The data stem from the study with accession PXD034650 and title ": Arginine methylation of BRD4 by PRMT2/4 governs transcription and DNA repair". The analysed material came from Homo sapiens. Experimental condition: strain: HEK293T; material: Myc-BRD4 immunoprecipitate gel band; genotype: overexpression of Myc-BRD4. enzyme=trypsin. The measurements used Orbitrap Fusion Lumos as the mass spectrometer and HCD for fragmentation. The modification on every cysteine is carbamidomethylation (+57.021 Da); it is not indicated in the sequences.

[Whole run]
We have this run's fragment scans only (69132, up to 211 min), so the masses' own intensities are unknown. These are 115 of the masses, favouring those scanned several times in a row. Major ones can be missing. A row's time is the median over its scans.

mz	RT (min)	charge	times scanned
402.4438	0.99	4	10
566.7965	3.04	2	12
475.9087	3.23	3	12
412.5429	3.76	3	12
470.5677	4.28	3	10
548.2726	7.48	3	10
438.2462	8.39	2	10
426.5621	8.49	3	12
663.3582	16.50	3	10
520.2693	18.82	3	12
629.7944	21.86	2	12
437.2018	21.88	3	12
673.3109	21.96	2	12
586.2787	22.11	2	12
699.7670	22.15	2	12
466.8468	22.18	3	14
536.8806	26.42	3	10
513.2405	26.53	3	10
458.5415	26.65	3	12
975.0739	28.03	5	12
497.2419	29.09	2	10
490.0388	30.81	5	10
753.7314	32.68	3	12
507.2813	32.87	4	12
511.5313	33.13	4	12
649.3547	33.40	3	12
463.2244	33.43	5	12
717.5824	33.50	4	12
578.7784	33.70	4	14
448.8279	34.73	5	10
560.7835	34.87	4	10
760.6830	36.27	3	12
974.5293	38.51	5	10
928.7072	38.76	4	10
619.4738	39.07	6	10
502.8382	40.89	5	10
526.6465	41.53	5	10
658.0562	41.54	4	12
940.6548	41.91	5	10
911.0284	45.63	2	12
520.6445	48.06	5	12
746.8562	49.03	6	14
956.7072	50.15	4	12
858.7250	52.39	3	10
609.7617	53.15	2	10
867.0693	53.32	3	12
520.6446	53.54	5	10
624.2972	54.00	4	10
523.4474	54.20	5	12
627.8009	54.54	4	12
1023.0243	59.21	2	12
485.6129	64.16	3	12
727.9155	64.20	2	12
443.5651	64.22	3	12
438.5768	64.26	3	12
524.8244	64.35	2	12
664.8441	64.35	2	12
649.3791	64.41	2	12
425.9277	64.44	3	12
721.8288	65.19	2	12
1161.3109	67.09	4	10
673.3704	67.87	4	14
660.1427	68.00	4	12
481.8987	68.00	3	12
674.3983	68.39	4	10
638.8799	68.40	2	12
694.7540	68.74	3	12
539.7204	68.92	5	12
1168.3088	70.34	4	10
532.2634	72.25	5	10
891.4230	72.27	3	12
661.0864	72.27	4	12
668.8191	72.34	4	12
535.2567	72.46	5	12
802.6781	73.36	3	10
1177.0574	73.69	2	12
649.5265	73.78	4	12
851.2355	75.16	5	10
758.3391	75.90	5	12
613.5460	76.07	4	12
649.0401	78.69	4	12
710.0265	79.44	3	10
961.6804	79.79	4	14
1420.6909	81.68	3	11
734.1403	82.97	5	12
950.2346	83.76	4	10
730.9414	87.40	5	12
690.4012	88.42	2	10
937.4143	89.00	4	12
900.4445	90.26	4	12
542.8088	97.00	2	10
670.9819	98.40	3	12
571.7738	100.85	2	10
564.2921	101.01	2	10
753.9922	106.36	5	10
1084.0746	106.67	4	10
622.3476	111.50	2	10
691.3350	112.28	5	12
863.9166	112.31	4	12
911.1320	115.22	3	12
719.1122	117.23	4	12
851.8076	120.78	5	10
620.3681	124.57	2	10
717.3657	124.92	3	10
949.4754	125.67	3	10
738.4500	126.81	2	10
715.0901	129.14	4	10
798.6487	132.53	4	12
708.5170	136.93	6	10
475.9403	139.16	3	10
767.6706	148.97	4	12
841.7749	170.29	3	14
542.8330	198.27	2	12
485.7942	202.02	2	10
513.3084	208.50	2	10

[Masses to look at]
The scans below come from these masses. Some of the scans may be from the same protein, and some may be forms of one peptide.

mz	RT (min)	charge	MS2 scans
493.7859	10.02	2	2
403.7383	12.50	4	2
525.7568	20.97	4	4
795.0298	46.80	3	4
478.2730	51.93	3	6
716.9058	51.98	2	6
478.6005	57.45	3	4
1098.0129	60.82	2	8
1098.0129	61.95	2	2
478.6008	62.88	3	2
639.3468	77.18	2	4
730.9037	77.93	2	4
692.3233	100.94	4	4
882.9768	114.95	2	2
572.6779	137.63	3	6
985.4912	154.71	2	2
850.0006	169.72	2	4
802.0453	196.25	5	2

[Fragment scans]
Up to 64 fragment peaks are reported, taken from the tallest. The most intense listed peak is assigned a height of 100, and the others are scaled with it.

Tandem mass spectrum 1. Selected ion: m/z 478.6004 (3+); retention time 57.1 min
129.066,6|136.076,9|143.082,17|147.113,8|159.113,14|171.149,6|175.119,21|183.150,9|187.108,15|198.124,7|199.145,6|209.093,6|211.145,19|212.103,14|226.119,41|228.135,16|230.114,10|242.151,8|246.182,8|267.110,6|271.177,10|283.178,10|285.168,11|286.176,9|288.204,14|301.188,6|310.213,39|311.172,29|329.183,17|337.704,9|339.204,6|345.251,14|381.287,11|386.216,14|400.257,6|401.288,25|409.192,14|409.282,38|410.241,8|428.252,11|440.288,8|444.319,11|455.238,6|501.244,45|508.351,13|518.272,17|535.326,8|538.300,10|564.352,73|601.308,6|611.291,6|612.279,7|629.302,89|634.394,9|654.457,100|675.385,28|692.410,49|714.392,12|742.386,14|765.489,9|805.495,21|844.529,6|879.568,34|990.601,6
Putative peptide: RQTN[Deamidated]QLQYLLR
P(correct): 0.98
Protein: Bromodomain-containing protein 4 (BRD4, O60885)
Matched peaks: 175.119 is y1; 288.204 is y2; 401.288 is y3; 564.352 is y4; 692.410 is y5; 805.495 is y6; 285.168 is b2; 386.216 is b3; 501.244 is b4; 629.302 is b5; 742.386 is b6; 271.177 is y2-NH3; 675.385 is y5-NH3; 611.291 is b5-H2O; 612.279 is b5-NH3; 601.308 is a5; 714.392 is a6; 136.076 is imm(Y)

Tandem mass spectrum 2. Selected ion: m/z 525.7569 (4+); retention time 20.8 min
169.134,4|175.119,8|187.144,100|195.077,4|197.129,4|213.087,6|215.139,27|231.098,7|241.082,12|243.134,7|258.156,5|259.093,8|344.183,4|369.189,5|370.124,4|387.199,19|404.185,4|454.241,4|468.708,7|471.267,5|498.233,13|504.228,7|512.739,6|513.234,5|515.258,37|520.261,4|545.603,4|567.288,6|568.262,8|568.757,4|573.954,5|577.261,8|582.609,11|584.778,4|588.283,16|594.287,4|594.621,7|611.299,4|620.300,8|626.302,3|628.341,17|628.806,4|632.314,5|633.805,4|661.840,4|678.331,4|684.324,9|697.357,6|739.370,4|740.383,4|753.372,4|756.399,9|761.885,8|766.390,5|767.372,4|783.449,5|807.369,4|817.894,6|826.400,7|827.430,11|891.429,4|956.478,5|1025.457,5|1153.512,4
Putative peptide: no peptide assigned

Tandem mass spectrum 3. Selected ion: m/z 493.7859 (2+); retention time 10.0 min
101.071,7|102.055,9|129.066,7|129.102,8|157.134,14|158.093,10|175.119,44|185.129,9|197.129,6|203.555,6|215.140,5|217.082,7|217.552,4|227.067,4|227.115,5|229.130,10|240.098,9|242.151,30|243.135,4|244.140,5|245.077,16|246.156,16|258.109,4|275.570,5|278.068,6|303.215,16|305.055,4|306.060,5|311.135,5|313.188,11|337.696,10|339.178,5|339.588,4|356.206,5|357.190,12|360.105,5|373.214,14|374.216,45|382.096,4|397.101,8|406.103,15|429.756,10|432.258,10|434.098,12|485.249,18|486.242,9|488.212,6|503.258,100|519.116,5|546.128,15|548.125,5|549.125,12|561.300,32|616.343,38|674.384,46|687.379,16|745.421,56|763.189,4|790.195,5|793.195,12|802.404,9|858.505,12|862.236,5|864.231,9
Putative peptide: GALALEEKR
P(correct): 0.99
Protein: Myosin-9 (MYH9, P35579)
Matched peaks: 175.119 is y1; 303.215 is y2; 432.258 is y3; 561.300 is y4; 674.384 is y5; 337.696 is y5++; 745.421 is y6; 373.214 is y6++; 858.505 is y7; 429.756 is y7++; 129.066 is b2; 242.151 is b3; 313.188 is b4; 158.093 is y1-NH3; 101.071 is a2; 102.055 is imm(E)

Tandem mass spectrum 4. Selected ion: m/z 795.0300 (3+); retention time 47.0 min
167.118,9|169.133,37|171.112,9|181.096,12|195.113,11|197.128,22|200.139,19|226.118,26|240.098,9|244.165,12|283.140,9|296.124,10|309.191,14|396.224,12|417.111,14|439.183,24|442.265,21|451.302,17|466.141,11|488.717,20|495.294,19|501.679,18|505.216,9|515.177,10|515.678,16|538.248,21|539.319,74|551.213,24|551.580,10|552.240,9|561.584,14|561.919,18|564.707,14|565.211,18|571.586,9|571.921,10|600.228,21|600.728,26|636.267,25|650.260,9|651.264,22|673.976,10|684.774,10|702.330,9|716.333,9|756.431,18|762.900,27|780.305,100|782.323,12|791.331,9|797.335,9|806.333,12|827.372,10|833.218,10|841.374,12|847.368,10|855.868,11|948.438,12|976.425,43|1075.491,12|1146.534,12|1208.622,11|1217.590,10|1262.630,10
Putative peptide: not identified

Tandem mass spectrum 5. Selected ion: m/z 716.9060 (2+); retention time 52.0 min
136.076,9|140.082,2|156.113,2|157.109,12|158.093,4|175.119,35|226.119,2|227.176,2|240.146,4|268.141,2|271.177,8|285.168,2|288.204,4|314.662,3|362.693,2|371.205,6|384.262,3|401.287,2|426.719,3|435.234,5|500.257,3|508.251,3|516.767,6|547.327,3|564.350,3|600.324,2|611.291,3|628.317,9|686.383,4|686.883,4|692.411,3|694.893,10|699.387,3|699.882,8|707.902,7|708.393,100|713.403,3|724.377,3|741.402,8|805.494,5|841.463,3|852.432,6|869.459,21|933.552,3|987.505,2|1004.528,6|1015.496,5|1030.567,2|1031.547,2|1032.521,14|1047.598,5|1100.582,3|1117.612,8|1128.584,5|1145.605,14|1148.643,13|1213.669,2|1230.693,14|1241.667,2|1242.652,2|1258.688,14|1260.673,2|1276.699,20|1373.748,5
Relative to scan 1, the neutral mass is about 0.98 Da lighter. Recurring here: scan 1's b2, y1, y2, y3, y4, y5 and y6. Moved by the same mass: scan 1's b4 to 500.257, b5 to 628.317, b6 to 741.402.
Putative peptide: RQTNQLQYLLR
P(correct): 0.99
Protein: Bromodomain-containing protein 4 (BRD4, O60885)
Matched peaks: 175.119 is y1; 288.204 is y2; 401.287 is y3; 564.350 is y4; 692.411 is y5; 805.494 is y6; 933.552 is y7; 1047.598 is y8; 1148.643 is y9; 1276.699 is y10; 285.168 is b2; 500.257 is b4; 628.317 is b5; 314.662 is b5++; 741.402 is b6; 371.205 is b6++; 869.459 is b7; 435.234 is b7++; 1032.521 is b8; 516.767 is b8++; 1145.605 is b9; 1258.688 is b10; 157.109 is y1-H2O; 158.093 is y1-NH3; 271.177 is y2-NH3; 384.262 is y3-NH3; 547.327 is y4-NH3; 1030.567 is y8-NH3; 268.141 is b2-NH3; 611.291 is b5-NH3; 724.377 is b6-NH3; 362.693 is b6-NH3++; 852.432 is b7-NH3; 426.719 is b7-NH3++; 1015.496 is b8-NH3; 508.251 is b8-NH3++; 1128.584 is b9-NH3; 1241.667 is b10-NH3; 600.324 is a5; 713.403 is a6; 841.463 is a7; 1004.528 is a8; 1117.612 is a9; 1230.693 is a10; 707.902 is prec-H2O++; 708.393 is prec-NH3++; 227.176 is internal LL; 136.076 is imm(Y)

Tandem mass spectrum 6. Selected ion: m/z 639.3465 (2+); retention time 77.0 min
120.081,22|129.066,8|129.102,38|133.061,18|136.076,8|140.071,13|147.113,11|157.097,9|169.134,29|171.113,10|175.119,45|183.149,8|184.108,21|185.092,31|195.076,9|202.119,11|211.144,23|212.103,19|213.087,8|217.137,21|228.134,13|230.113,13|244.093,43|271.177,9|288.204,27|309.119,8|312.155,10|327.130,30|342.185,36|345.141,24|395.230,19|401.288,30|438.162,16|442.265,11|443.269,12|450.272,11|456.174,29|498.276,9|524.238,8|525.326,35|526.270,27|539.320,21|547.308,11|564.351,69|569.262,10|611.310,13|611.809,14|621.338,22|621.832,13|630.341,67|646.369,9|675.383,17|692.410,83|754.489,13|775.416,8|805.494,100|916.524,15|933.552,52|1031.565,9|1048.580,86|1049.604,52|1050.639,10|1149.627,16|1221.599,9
Against scan 1, the neutral mass is about 156.10 Da lighter. Recurring here: scan 1's y1, y2, y3, y4, y5 and y6. Shifted by that mass: that scan's b3 to 230.113 (b2 here), b4 to 345.141 (b3 here).
Putative peptide: QTN[Deamidated]QLQYLLR
P(correct): 0.99
Protein: Bromodomain-containing protein 4 (BRD4, O60885)
Matched peaks: 175.119 is y1; 288.204 is y2; 401.288 is y3; 564.351 is y4; 692.410 is y5; 805.494 is y6; 933.552 is y7; 1048.580 is y8; 1149.627 is y9; 230.113 is b2; 345.141 is b3; 271.177 is y2-NH3; 675.383 is y5-NH3; 916.524 is y7-NH3; 212.103 is b2-H2O; 213.087 is b2-NH3; 327.130 is b3-H2O; 456.174 is b4-NH3; 569.262 is b5-NH3; 202.119 is a2; 630.341 is prec-H2O++; 244.093 is internal N[Deamidated]Q; 136.076 is imm(Y)

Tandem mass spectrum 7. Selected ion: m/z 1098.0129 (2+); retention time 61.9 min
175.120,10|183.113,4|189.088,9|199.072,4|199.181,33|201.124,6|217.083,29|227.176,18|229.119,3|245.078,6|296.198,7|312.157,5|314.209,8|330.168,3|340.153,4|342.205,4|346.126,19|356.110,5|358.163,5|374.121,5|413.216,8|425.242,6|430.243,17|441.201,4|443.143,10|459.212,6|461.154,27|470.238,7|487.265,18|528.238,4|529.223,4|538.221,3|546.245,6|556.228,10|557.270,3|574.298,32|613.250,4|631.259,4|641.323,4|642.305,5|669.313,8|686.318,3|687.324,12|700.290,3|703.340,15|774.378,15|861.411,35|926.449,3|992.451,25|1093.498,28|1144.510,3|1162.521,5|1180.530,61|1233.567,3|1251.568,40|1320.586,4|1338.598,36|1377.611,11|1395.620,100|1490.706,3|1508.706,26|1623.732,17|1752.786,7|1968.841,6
Putative peptide: SLEEAEAYS[Formyl]RSQLEEQAAR
P(correct): 0.15
Other candidates: SLEEAEAYSRS[Formyl]QLEEQAAR (0.15); none of these (0.70)
Protein: Keratin, type II cytoskeletal 80 (KRT80, Q6KB66) (or a close relative), a common contaminant, if the peptide is right
Matched peaks under the best match: 175.120 is y1; 574.298 is y5; 703.340 is y6; 201.124 is b2; 330.168 is b3; 459.212 is b4; 557.270 is y5-NH3; 686.318 is y6-NH3; 183.113 is b2-H2O; 312.157 is b3-H2O; 441.201 is b4-H2O

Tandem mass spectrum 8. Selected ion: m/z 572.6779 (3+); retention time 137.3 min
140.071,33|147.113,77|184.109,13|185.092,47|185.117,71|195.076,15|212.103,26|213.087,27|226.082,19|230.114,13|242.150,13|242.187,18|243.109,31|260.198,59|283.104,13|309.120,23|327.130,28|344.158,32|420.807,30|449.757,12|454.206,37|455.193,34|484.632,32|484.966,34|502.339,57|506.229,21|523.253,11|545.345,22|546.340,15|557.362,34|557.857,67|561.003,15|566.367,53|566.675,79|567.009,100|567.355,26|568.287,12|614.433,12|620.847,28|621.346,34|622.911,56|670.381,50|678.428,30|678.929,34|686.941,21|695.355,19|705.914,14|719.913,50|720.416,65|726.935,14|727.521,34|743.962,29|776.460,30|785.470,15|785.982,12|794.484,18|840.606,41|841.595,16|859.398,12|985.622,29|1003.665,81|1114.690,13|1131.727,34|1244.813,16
Putative peptide: QTNQLQYLLRVVLK
P(correct): 0.99
Protein: Bromodomain-containing protein 4 (BRD4, O60885)
Matched peaks: 147.113 is y1; 260.198 is y2; 614.433 is y5; 727.521 is y6; 840.606 is y7; 420.807 is y7++; 1003.665 is y8; 502.339 is y8++; 1131.727 is y9; 566.367 is y9++; 1244.813 is y10; 622.911 is y10++; 686.941 is y11++; 743.962 is y12++; 794.484 is y13++; 230.114 is b2; 344.158 is b3; 785.470 is b13++; 242.187 is y2-H2O; 1114.690 is y9-NH3; 557.857 is y9-NH3++; 678.428 is y11-NH3++; 212.103 is b2-H2O; 213.087 is b2-NH3; 327.130 is b3-NH3; 454.206 is b4-H2O; 455.193 is b4-NH3; 695.355 is b6-H2O; 859.398 is b7-NH3; 620.847 is b10-H2O++; 670.381 is b11-H2O++; 719.913 is b12-H2O++; 776.460 is b13-H2O++; 566.675 is prec-H2O+++; 567.009 is prec-NH3+++; 242.150 is internal QL; 243.109 is internal NQ; 546.340 is internal YLLR; 621.346 is b10-H2O++ isotope; 678.929 is y11-NH3++ isotope; 720.416 is b12-H2O++ isotope

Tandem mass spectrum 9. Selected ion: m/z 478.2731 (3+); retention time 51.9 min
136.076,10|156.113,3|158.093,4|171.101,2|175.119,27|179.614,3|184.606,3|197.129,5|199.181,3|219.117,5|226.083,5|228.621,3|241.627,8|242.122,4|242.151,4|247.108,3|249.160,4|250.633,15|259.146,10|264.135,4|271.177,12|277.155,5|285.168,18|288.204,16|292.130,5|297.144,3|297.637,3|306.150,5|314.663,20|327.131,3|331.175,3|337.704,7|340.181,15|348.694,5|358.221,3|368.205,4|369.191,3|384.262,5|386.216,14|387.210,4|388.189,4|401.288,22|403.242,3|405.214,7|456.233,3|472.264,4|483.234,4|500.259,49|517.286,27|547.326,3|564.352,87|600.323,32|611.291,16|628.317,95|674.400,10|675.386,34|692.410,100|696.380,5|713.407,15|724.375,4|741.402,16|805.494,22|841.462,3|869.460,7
The same neutral mass as scan 5, in a different charge state and at about the same time. The peaks in common include that scan's b6, b7, y1, y2, y3, y4, y5 and y6.
Putative peptide: RQTNQLQYLLR
P(correct): 0.99
Protein: Bromodomain-containing protein 4 (BRD4, O60885)
Matched peaks: 175.119 is y1; 288.204 is y2; 401.288 is y3; 564.352 is y4; 692.410 is y5; 805.494 is y6; 285.168 is b2; 386.216 is b3; 500.259 is b4; 250.633 is b4++; 628.317 is b5; 314.663 is b5++; 741.402 is b6; 869.460 is b7; 158.093 is y1-NH3; 271.177 is y2-NH3; 384.262 is y3-NH3; 547.326 is y4-NH3; 675.386 is y5-NH3; 368.205 is b3-H2O; 369.191 is b3-NH3; 184.606 is b3-H2O++; 483.234 is b4-NH3; 241.627 is b4-H2O++; 242.122 is b4-NH3++; 611.291 is b5-NH3; 306.150 is b5-NH3++; 724.375 is b6-NH3; 358.221 is a3; 472.264 is a4; 600.323 is a5; 713.407 is a6; 841.462 is a7; 242.151 is internal QL; 249.160 is internal YL-CO; 264.135 is internal QY-CO; 277.155 is internal YL; 292.130 is internal QY; 405.214 is internal LQY; 136.076 is imm(Y)

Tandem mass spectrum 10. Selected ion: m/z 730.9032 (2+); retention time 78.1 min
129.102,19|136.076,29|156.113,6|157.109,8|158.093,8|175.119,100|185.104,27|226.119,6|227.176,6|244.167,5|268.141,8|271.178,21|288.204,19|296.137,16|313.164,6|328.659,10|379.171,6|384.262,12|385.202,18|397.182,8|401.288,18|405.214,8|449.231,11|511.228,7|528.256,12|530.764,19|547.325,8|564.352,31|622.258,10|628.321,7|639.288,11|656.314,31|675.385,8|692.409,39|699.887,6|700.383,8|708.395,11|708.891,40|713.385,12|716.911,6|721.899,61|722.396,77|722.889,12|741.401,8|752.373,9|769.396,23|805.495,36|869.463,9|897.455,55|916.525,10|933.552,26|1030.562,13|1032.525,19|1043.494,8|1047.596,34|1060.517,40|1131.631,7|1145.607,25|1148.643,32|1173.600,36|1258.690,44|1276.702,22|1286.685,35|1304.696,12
Compared with scan 9, this peptide measures about 27.99 Da heavier. Shared peaks include that scan's y1, y2, y3, y4, y5 and y6. Moved by the same mass, divided by the ion's charge: that scan's b2 to 313.164, b4 to 528.256, b5 to 656.314, b5++ to 328.659, b6 to 769.396.
Putative peptide: [Formyl]-RQTNQLQYLLR
P(correct): 0.90
Protein: Bromodomain-containing protein 4 (BRD4, O60885)
Matched peaks: 175.119 is y1; 288.204 is y2; 401.288 is y3; 564.352 is y4; 692.409 is y5; 805.495 is y6; 933.552 is y7; 1047.596 is y8; 1148.643 is y9; 1276.702 is y10; 185.104 is b1; 313.164 is b2; 528.256 is b4; 656.314 is b5; 328.659 is b5++; 769.396 is b6; 385.202 is b6++; 897.455 is b7; 449.231 is b7++; 1060.517 is b8; 530.764 is b8++; 1173.600 is b9; 1286.685 is b10; 158.093 is y1-NH3; 271.178 is y2-NH3; 384.262 is y3-NH3; 547.325 is y4-NH3; 675.385 is y5-NH3; 916.525 is y7-NH3; 1030.562 is y8-NH3; 1258.690 is y10-H2O; 296.137 is b2-NH3; 397.182 is b3-NH3; 511.228 is b4-NH3; 639.288 is b5-NH3; 752.373 is b6-NH3; 1043.494 is b8-NH3; 157.109 is a1; 628.321 is a5; 741.401 is a6; 869.463 is a7; 1032.525 is a8; 1145.607 is a9; 721.899 is prec-H2O++; 722.396 is prec-NH3++; 227.176 is internal LL; 405.214 is internal LQY; 136.076 is imm(Y)

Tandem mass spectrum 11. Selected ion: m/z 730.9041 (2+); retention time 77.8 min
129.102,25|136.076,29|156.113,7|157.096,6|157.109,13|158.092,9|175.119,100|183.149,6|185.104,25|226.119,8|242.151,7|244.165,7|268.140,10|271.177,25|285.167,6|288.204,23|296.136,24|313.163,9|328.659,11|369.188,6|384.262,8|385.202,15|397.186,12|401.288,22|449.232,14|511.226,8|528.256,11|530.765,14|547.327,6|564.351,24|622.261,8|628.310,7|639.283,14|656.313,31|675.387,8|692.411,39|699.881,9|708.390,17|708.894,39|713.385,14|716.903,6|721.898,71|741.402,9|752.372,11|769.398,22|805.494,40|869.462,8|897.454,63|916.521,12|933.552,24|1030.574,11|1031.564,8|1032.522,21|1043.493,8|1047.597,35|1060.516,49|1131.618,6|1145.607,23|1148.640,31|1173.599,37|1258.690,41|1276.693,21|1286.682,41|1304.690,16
The same precursor as scan 10 and at about the same time. Recurring here: scan 10's y3, y4, y5, y6, y7, y8, y9 and y10.
Putative peptide: [Formyl]-RQTNQLQYLLR
P(correct): 0.90
Protein: Bromodomain-containing protein 4 (BRD4, O60885)
Matched peaks: 175.119 is y1; 288.204 is y2; 401.288 is y3; 564.351 is y4; 692.411 is y5; 805.494 is y6; 933.552 is y7; 1047.597 is y8; 1148.640 is y9; 1276.693 is y10; 185.104 is b1; 313.163 is b2; 528.256 is b4; 656.313 is b5; 328.659 is b5++; 769.398 is b6; 385.202 is b6++; 897.454 is b7; 449.232 is b7++; 1060.516 is b8; 530.765 is b8++; 1173.599 is b9; 1286.682 is b10; 158.092 is y1-NH3; 271.177 is y2-NH3; 384.262 is y3-NH3; 547.327 is y4-NH3; 675.387 is y5-NH3; 916.521 is y7-NH3; 1030.574 is y8-NH3; 1131.618 is y9-NH3; 1258.690 is y10-H2O; 296.136 is b2-NH3; 397.186 is b3-NH3; 511.226 is b4-NH3; 639.283 is b5-NH3; 752.372 is b6-NH3; 1043.493 is b8-NH3; 157.109 is a1; 285.167 is a2; 741.402 is a6; 869.462 is a7; 1032.522 is a8; 1145.607 is a9; 721.898 is prec-H2O++; 242.151 is internal QL; 136.076 is imm(Y)

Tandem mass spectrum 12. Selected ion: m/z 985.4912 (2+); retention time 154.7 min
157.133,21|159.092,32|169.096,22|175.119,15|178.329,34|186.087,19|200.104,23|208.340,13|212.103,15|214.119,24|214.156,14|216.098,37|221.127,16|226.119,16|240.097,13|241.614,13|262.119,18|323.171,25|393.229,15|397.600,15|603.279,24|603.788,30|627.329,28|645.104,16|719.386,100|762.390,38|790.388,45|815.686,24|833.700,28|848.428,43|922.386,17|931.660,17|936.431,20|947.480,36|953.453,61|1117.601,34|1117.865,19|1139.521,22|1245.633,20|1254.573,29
Putative peptide: no peptide assigned

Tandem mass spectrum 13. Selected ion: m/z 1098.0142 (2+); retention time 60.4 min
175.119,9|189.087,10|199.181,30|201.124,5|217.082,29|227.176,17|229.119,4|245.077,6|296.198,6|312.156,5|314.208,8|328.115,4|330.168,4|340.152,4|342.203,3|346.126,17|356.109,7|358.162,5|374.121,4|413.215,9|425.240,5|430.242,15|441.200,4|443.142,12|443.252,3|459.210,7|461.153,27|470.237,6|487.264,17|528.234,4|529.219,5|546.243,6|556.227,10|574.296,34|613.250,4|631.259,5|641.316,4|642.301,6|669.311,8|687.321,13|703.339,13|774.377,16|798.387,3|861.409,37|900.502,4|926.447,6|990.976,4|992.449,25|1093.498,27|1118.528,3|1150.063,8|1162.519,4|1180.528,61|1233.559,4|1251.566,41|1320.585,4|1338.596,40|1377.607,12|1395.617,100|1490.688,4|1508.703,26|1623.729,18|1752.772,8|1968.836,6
Putative peptide: SLEEAEAYSRS[Formyl]QLEEQAAR
P(correct): 0.20
Other candidates: SLEEAEAYS[Formyl]RSQLEEQAAR (0.15); none of these (0.65)
Protein: Keratin, type II cytoskeletal 80 (KRT80, Q6KB66) (or a close relative), a common contaminant, if the peptide is right
Matched peaks under the best match: 175.119 is y1; 574.296 is y5; 703.339 is y6; 201.124 is b2; 330.168 is b3; 459.210 is b4; 1251.566 is b11; 312.156 is b3-H2O; 441.200 is b4-H2O

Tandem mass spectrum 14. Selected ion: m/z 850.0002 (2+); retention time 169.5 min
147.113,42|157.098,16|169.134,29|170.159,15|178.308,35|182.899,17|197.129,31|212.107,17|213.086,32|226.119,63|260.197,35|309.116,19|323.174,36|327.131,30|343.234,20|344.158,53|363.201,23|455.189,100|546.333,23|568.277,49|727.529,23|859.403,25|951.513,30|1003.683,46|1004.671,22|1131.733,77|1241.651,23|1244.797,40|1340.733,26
Relative to scan 8, this peptide measures about 17.03 Da lighter. The peaks in common include that scan's y1, y2, y6, y8, y9 and y10. Shifted by that mass: scan 8's b2 to 213.086, b3 to 327.131.
Putative peptide: [Gln->pyro-Glu]-QTNQLQYLLRVVLK
P(correct): 0.99
Protein: Bromodomain-containing protein 4 (BRD4, O60885)
Matched peaks: 147.113 is y1; 260.197 is y2; 727.529 is y6; 1003.683 is y8; 1131.733 is y9; 1244.797 is y10; 213.086 is b2; 327.131 is b3; 455.189 is b4; 568.277 is b5; 859.403 is b7; 1241.651 is b10; 1340.733 is b11; 309.116 is b3-H2O; 344.158 is internal TNQ

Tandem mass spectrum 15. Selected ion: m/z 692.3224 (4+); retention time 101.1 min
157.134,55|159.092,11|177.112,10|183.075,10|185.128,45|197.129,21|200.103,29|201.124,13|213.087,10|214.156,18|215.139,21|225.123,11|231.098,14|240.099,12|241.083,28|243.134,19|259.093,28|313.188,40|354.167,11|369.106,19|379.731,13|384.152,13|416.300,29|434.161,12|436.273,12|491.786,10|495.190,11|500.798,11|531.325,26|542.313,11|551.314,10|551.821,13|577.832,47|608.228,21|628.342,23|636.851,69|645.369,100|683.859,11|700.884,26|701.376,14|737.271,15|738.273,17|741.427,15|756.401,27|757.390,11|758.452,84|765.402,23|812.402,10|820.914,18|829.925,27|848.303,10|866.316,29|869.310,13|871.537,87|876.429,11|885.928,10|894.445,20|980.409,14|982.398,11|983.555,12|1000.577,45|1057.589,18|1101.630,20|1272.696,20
Putative peptide: IAQLEEELEEEQGNTELINDRLK, carrying an iron(III) ion in place of three protons (+52.911 Da) at an undetermined site
P(correct): 0.90
Protein: Myosin-9 (MYH9, P35579)
Matched peaks: 416.300 is y3; 531.325 is y4; 645.369 is y5; 758.452 is y6; 379.731 is y6++; 871.537 is y7; 436.273 is y7++; 1000.577 is y8; 500.798 is y8++; 1101.630 is y9; 551.314 is y9++; 1272.696 is y11; 636.851 is y11++; 700.884 is y12++; 765.402 is y13++; 829.925 is y14++; 894.445 is y15++; 185.128 is b2; 313.188 is b3; 608.228 is b5; 737.271 is b6; 866.316 is b7; 628.342 is y5-NH3; 741.427 is y6-NH3; 983.555 is y8-NH3; 491.786 is y8-H2O++; 542.313 is y9-H2O++; 756.401 is y13-H2O++; 820.914 is y14-H2O++; 885.928 is y15-NH3++; 848.303 is b7-H2O; 157.134 is a2; 200.103 is internal AQ; 213.087 is internal TE-H2O; 215.139 is internal EL-CO; 225.123 is internal EL-H2O; 231.098 is internal TE; 241.083 is internal EE-H2O; 243.134 is internal EL; 259.093 is internal EE; 551.821 is y9++ isotope

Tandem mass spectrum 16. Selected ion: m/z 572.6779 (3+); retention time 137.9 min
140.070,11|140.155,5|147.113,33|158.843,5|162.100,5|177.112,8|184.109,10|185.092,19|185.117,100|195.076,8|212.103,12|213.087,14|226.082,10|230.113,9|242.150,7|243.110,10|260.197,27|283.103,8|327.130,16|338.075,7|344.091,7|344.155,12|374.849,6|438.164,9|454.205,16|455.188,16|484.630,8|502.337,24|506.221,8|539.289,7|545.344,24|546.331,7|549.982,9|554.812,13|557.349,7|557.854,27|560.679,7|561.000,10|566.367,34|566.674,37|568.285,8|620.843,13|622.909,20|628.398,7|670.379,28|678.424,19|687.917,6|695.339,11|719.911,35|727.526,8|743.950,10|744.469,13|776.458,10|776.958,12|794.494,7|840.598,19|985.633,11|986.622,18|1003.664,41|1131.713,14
The same precursor as scan 8. Shared peaks include scan 8's y7, y8, y8++, y9, y9++, y10++, y12++ and y13++.
Putative peptide: QTNQLQYLLRVVLK
P(correct): 0.99
Protein: Bromodomain-containing protein 4 (BRD4, O60885)
Matched peaks: 147.113 is y1; 260.197 is y2; 727.526 is y6; 840.598 is y7; 1003.664 is y8; 502.337 is y8++; 1131.713 is y9; 566.367 is y9++; 622.909 is y10++; 743.950 is y12++; 794.494 is y13++; 230.113 is b2; 344.155 is b3; 986.622 is y8-NH3; 557.854 is y9-NH3++; 678.424 is y11-NH3++; 212.103 is b2-H2O; 213.087 is b2-NH3; 327.130 is b3-NH3; 454.205 is b4-H2O; 455.188 is b4-NH3; 695.339 is b6-H2O; 620.843 is b10-H2O++; 670.379 is b11-H2O++; 719.911 is b12-H2O++; 776.458 is b13-H2O++; 776.958 is b13-NH3++; 566.674 is prec-H2O+++; 242.150 is internal QL; 243.110 is internal NQ

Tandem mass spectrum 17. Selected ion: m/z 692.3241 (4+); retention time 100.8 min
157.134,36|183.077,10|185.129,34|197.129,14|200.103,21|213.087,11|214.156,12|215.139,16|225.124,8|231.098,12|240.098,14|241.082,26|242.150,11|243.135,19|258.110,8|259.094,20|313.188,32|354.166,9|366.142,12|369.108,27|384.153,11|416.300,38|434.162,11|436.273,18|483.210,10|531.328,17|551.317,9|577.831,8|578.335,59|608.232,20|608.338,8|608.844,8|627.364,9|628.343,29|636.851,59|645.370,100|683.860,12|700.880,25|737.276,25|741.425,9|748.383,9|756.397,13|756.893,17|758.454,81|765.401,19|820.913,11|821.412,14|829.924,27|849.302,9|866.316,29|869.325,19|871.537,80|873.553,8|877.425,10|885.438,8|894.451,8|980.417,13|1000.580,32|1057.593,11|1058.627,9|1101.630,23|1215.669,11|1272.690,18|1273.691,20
The same precursor as scan 15 and at about the same time. The peaks in common include that scan's y9, y9++, y11, y11++, y12++, y13++, y14++ and y15++.
Putative peptide: IAQLEEELEEEQGNTELINDRLK plus an iron(III) ion in place of three protons (+52.911 Da), site not determined
P(correct): 0.90
Protein: Myosin-9 (MYH9, P35579)
Matched peaks: 416.300 is y3; 531.328 is y4; 645.370 is y5; 758.454 is y6; 871.537 is y7; 436.273 is y7++; 1000.580 is y8; 1101.630 is y9; 551.317 is y9++; 1215.669 is y10; 608.338 is y10++; 1272.690 is y11; 636.851 is y11++; 700.880 is y12++; 765.401 is y13++; 829.924 is y14++; 894.451 is y15++; 185.129 is b2; 313.188 is b3; 608.232 is b5; 737.276 is b6; 866.316 is b7; 627.364 is y5-H2O; 628.343 is y5-NH3; 741.425 is y6-NH3; 756.397 is y13-H2O++; 756.893 is y13-NH3++; 820.913 is y14-H2O++; 821.412 is y14-NH3++; 885.438 is y15-H2O++; 157.134 is a2; 200.103 is internal AQ; 213.087 is internal TE-H2O; 214.156 is internal QL-CO; 215.139 is internal EL-CO; 225.124 is internal EL-H2O; 231.098 is internal TE; 240.098 is internal EQ-H2O; 241.082 is internal EE-H2O; 242.150 is internal QL; 243.135 is internal EL; 258.110 is internal EQ; 259.094 is internal EE; 608.844 is y10++ isotope; 1273.691 is y11 isotope

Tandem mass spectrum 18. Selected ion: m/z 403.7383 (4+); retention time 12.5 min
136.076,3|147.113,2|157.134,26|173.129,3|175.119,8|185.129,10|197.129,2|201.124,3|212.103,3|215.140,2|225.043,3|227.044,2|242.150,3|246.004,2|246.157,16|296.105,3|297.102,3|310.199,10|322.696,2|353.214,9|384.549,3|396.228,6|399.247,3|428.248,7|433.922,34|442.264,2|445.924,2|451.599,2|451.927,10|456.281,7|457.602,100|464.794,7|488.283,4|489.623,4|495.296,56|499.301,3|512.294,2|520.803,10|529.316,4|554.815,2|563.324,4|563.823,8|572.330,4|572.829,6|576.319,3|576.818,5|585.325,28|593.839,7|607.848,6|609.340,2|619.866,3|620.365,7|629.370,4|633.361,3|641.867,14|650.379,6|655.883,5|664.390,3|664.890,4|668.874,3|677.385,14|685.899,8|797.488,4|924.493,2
Relative to scan 3, the neutral mass is about 625.37 Da heavier. Shared peaks include that scan's b3 and y1. Moved by the same mass, divided by the ion's charge: that scan's y5++ to 650.379 (y10++ here), y6++ to 685.899 (y11++ here).
Putative peptide: GALALEEKRRLEAR
P(correct): 0.99
Protein: Myosin-9 (MYH9, P35579)
Matched peaks: 175.119 is y1; 246.157 is y2; 488.283 is y4; 322.696 is y5++; 464.794 is y7++; 310.199 is y7+++; 529.316 is y8++; 353.214 is y8+++; 593.839 is y9++; 396.228 is y9+++; 650.379 is y10++; 433.922 is y10+++; 685.899 is y11++; 457.602 is y11+++; 495.296 is y12+++; 242.150 is b3; 456.281 is y7-NH3++; 520.803 is y8-NH3++; 585.325 is y9-NH3++; 641.867 is y10-NH3++; 677.385 is y11-NH3++; 157.134 is internal AL-CO; 185.129 is internal AL

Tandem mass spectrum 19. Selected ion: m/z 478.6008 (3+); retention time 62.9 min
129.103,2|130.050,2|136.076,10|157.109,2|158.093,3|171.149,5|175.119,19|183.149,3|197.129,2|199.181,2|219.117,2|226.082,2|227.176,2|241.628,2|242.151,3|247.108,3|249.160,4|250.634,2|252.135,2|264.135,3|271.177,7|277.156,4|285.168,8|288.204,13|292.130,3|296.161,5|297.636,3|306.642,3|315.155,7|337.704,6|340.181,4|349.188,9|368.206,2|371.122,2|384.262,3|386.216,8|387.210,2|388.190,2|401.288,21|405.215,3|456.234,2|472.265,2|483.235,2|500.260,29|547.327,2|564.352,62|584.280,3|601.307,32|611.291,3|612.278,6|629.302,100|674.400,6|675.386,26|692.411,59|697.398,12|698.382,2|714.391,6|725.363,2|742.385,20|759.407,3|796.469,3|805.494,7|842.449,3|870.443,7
The same precursor as scan 1, but 6 min later. A modification may sit on another residue here, which would move the fragments between the two sites. Recurring here: scan 1's b5, b6, y1, y2, y3, y4, y5 and y6.
Putative peptide: RQTNQ[Deamidated]LQYLLR
P(correct): 0.95
Protein: Bromodomain-containing protein 4 (BRD4, O60885)
Matched peaks: 175.119 is y1; 288.204 is y2; 401.288 is y3; 564.352 is y4; 692.411 is y5; 805.494 is y6; 285.168 is b2; 386.216 is b3; 500.260 is b4; 250.634 is b4++; 629.302 is b5; 315.155 is b5++; 742.385 is b6; 870.443 is b7; 157.109 is y1-H2O; 158.093 is y1-NH3; 271.177 is y2-NH3; 384.262 is y3-NH3; 547.327 is y4-NH3; 675.386 is y5-NH3; 368.206 is b3-H2O; 483.235 is b4-NH3; 241.628 is b4-H2O++; 611.291 is b5-H2O; 612.278 is b5-NH3; 306.642 is b5-NH3++; 725.363 is b6-NH3; 472.265 is a4; 601.307 is a5; 714.391 is a6; 842.449 is a7; 199.181 is internal LL-CO; 227.176 is internal LL; 242.151 is internal LQ; 249.160 is internal YL-CO; 264.135 is internal QY-CO; 277.156 is internal YL; 292.130 is internal QY; 405.215 is internal LQY; 136.076 is imm(Y)

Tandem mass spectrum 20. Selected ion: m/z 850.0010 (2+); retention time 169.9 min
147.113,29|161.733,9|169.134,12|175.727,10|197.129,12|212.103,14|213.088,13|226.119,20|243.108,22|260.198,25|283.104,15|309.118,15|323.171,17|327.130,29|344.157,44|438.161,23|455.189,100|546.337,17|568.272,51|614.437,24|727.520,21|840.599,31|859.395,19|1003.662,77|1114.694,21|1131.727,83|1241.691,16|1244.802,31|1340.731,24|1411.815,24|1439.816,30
Same precursor as scan 14 and at about the same time. Recurring here: scan 14's b7, b11, y1, y2, y6, y8, y9 and y10.
Putative peptide: [Gln->pyro-Glu]-QTNQLQYLLRVVLK
P(correct): 0.99
Protein: Bromodomain-containing protein 4 (BRD4, O60885)
Matched peaks: 147.113 is y1; 260.198 is y2; 614.437 is y5; 727.520 is y6; 840.599 is y7; 1003.662 is y8; 1131.727 is y9; 1244.802 is y10; 213.088 is b2; 327.130 is b3; 455.189 is b4; 568.272 is b5; 859.395 is b7; 1340.731 is b11; 1439.816 is b12; 1114.694 is y9-NH3; 309.118 is b3-H2O; 438.161 is b4-NH3; 1411.815 is a12; 243.108 is internal NQ; 344.157 is internal TNQ; 546.337 is internal YLLR

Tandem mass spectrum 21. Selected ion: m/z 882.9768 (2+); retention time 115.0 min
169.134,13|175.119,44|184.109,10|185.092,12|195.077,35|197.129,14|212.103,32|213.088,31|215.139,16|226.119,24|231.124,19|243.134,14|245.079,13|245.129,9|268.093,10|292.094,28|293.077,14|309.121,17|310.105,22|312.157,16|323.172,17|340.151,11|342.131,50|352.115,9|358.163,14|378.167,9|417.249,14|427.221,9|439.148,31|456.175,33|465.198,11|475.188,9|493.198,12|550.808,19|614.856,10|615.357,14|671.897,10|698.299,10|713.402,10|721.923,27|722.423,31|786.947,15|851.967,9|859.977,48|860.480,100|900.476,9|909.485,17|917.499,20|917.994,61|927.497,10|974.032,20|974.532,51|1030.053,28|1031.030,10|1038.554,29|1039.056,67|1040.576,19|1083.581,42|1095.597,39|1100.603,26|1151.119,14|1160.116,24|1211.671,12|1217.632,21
Putative peptide: unidentified

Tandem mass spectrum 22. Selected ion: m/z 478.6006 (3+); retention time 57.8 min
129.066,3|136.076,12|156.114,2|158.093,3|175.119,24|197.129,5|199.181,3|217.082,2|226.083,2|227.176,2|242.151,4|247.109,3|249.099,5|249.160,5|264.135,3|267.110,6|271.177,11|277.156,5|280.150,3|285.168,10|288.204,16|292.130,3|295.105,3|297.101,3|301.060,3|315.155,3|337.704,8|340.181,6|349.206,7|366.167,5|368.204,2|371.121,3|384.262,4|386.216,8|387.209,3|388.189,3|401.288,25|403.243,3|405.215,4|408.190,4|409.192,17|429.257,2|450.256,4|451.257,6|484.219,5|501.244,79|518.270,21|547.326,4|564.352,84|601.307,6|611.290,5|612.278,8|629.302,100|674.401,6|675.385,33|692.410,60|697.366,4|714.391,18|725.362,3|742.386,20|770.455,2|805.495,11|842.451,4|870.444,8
The same precursor as scan 19, but 5 min earlier. A modification may sit on another residue here, which would move the fragments between the two sites. The peaks in common include scan 19's b6, b7, y1, y2, y3, y4, y5 and y6.
Putative peptide: RQTN[Deamidated]QLQYLLR
P(correct): 0.99
Protein: Bromodomain-containing protein 4 (BRD4, O60885)
Matched peaks: 175.119 is y1; 288.204 is y2; 401.288 is y3; 564.352 is y4; 692.410 is y5; 805.495 is y6; 285.168 is b2; 386.216 is b3; 501.244 is b4; 629.302 is b5; 315.155 is b5++; 742.386 is b6; 870.444 is b7; 158.093 is y1-NH3; 271.177 is y2-NH3; 384.262 is y3-NH3; 547.326 is y4-NH3; 675.385 is y5-NH3; 368.204 is b3-H2O; 484.219 is b4-NH3; 611.290 is b5-H2O; 612.278 is b5-NH3; 725.362 is b6-NH3; 601.307 is a5; 714.391 is a6; 842.451 is a7; 199.181 is internal LL-CO; 217.082 is internal TN[Deamidated]; 227.176 is internal LL; 242.151 is internal QL; 249.160 is internal YL-CO; 264.135 is internal QY-CO; 277.156 is internal YL; 292.130 is internal QY; 405.215 is internal LQY; 136.076 is imm(Y)

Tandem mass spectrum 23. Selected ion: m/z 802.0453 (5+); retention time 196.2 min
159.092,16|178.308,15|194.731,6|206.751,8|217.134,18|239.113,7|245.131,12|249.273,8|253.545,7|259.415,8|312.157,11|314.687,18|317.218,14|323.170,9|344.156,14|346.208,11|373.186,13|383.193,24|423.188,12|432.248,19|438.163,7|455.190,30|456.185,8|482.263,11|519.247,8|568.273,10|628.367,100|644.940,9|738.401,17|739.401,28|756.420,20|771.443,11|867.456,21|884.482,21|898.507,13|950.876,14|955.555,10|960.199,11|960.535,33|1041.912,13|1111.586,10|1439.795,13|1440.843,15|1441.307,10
Against scan 20, this peptide measures about 2307.20 Da heavier. The peaks in common include scan 20's b4, b5 and b12.
Putative peptide: [Gln->pyro-Glu]-QTNQLQYLLRVVLKTLWKHQFAWPFQQPVDAVK
P(correct): 0.90
Protein: Bromodomain-containing protein 4 (BRD4, O60885)
Matched peaks: 317.218 is y3; 432.248 is y4; 628.367 is y6; 314.687 is y6++; 756.420 is y7; 884.482 is y8; 455.190 is b4; 568.273 is b5; 1439.795 is b12; 960.199 is b23+++; 739.401 is y7-NH3; 867.456 is y8-NH3; 1111.586 is y10-NH3; 438.163 is b4-NH3; 217.134 is internal PF-CO; 245.131 is internal PF; 312.157 is internal PVD; 344.156 is internal TNQ; 373.186 is internal PFQ; 383.193 is internal PVDA; 482.263 is internal PVDAV; 159.092 is imm(W); 960.535 is b23+++ isotope

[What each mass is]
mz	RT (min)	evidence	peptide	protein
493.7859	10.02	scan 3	GALALEEKR	MYH9
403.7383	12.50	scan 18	GALALEEKRRLEAR	MYH9
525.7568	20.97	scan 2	not assigned	-
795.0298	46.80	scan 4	not assigned	-
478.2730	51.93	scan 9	RQTNQLQYLLR	BRD4
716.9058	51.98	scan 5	RQTNQLQYLLR	BRD4
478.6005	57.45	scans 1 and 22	RQTN[Deamidated]QLQYLLR	BRD4
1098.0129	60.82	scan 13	SLEEAEAYSRS[Formyl]QLEEQAAR (only a guess)	KRT80 (or a close relative), a contaminant, if the peptide is right
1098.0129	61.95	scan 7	SLEEAEAYS[Formyl]RSQLEEQAAR (only a guess)	KRT80 (or a close relative), a contaminant, if the peptide is right
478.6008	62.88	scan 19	RQTNQ[Deamidated]LQYLLR	BRD4
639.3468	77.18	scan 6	QTN[Deamidated]QLQYLLR	BRD4
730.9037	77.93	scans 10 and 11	[Formyl]-RQTNQLQYLLR	BRD4
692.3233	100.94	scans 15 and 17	IAQLEEELEEEQGNTELINDRLK, carrying an iron(III) ion in place of three protons (+52.911 Da) at an undetermined site	MYH9
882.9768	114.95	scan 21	not assigned	-
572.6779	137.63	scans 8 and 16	QTNQLQYLLRVVLK	BRD4
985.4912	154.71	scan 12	not assigned	-
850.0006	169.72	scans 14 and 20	[Gln->pyro-Glu]-QTNQLQYLLRVVLK	BRD4
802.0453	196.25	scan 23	[Gln->pyro-Glu]-QTNQLQYLLRVVLKTLWKHQFAWPFQQPVDAVK	BRD4

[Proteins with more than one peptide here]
- Scans 1, 5, 6, 8, 9, 10, 11, 14, 16, 19, 20, 22 and 23: 4 peptides of Bromodomain-containing protein 4 (BRD4, O60885). These scans cover residues 58-91 of its 1362 residues.
- Scans 3, 15, 17 and 18: 3 peptides of Myosin-9 (MYH9, P35579). These scans cover residues 1717-1753 of its 1960 residues.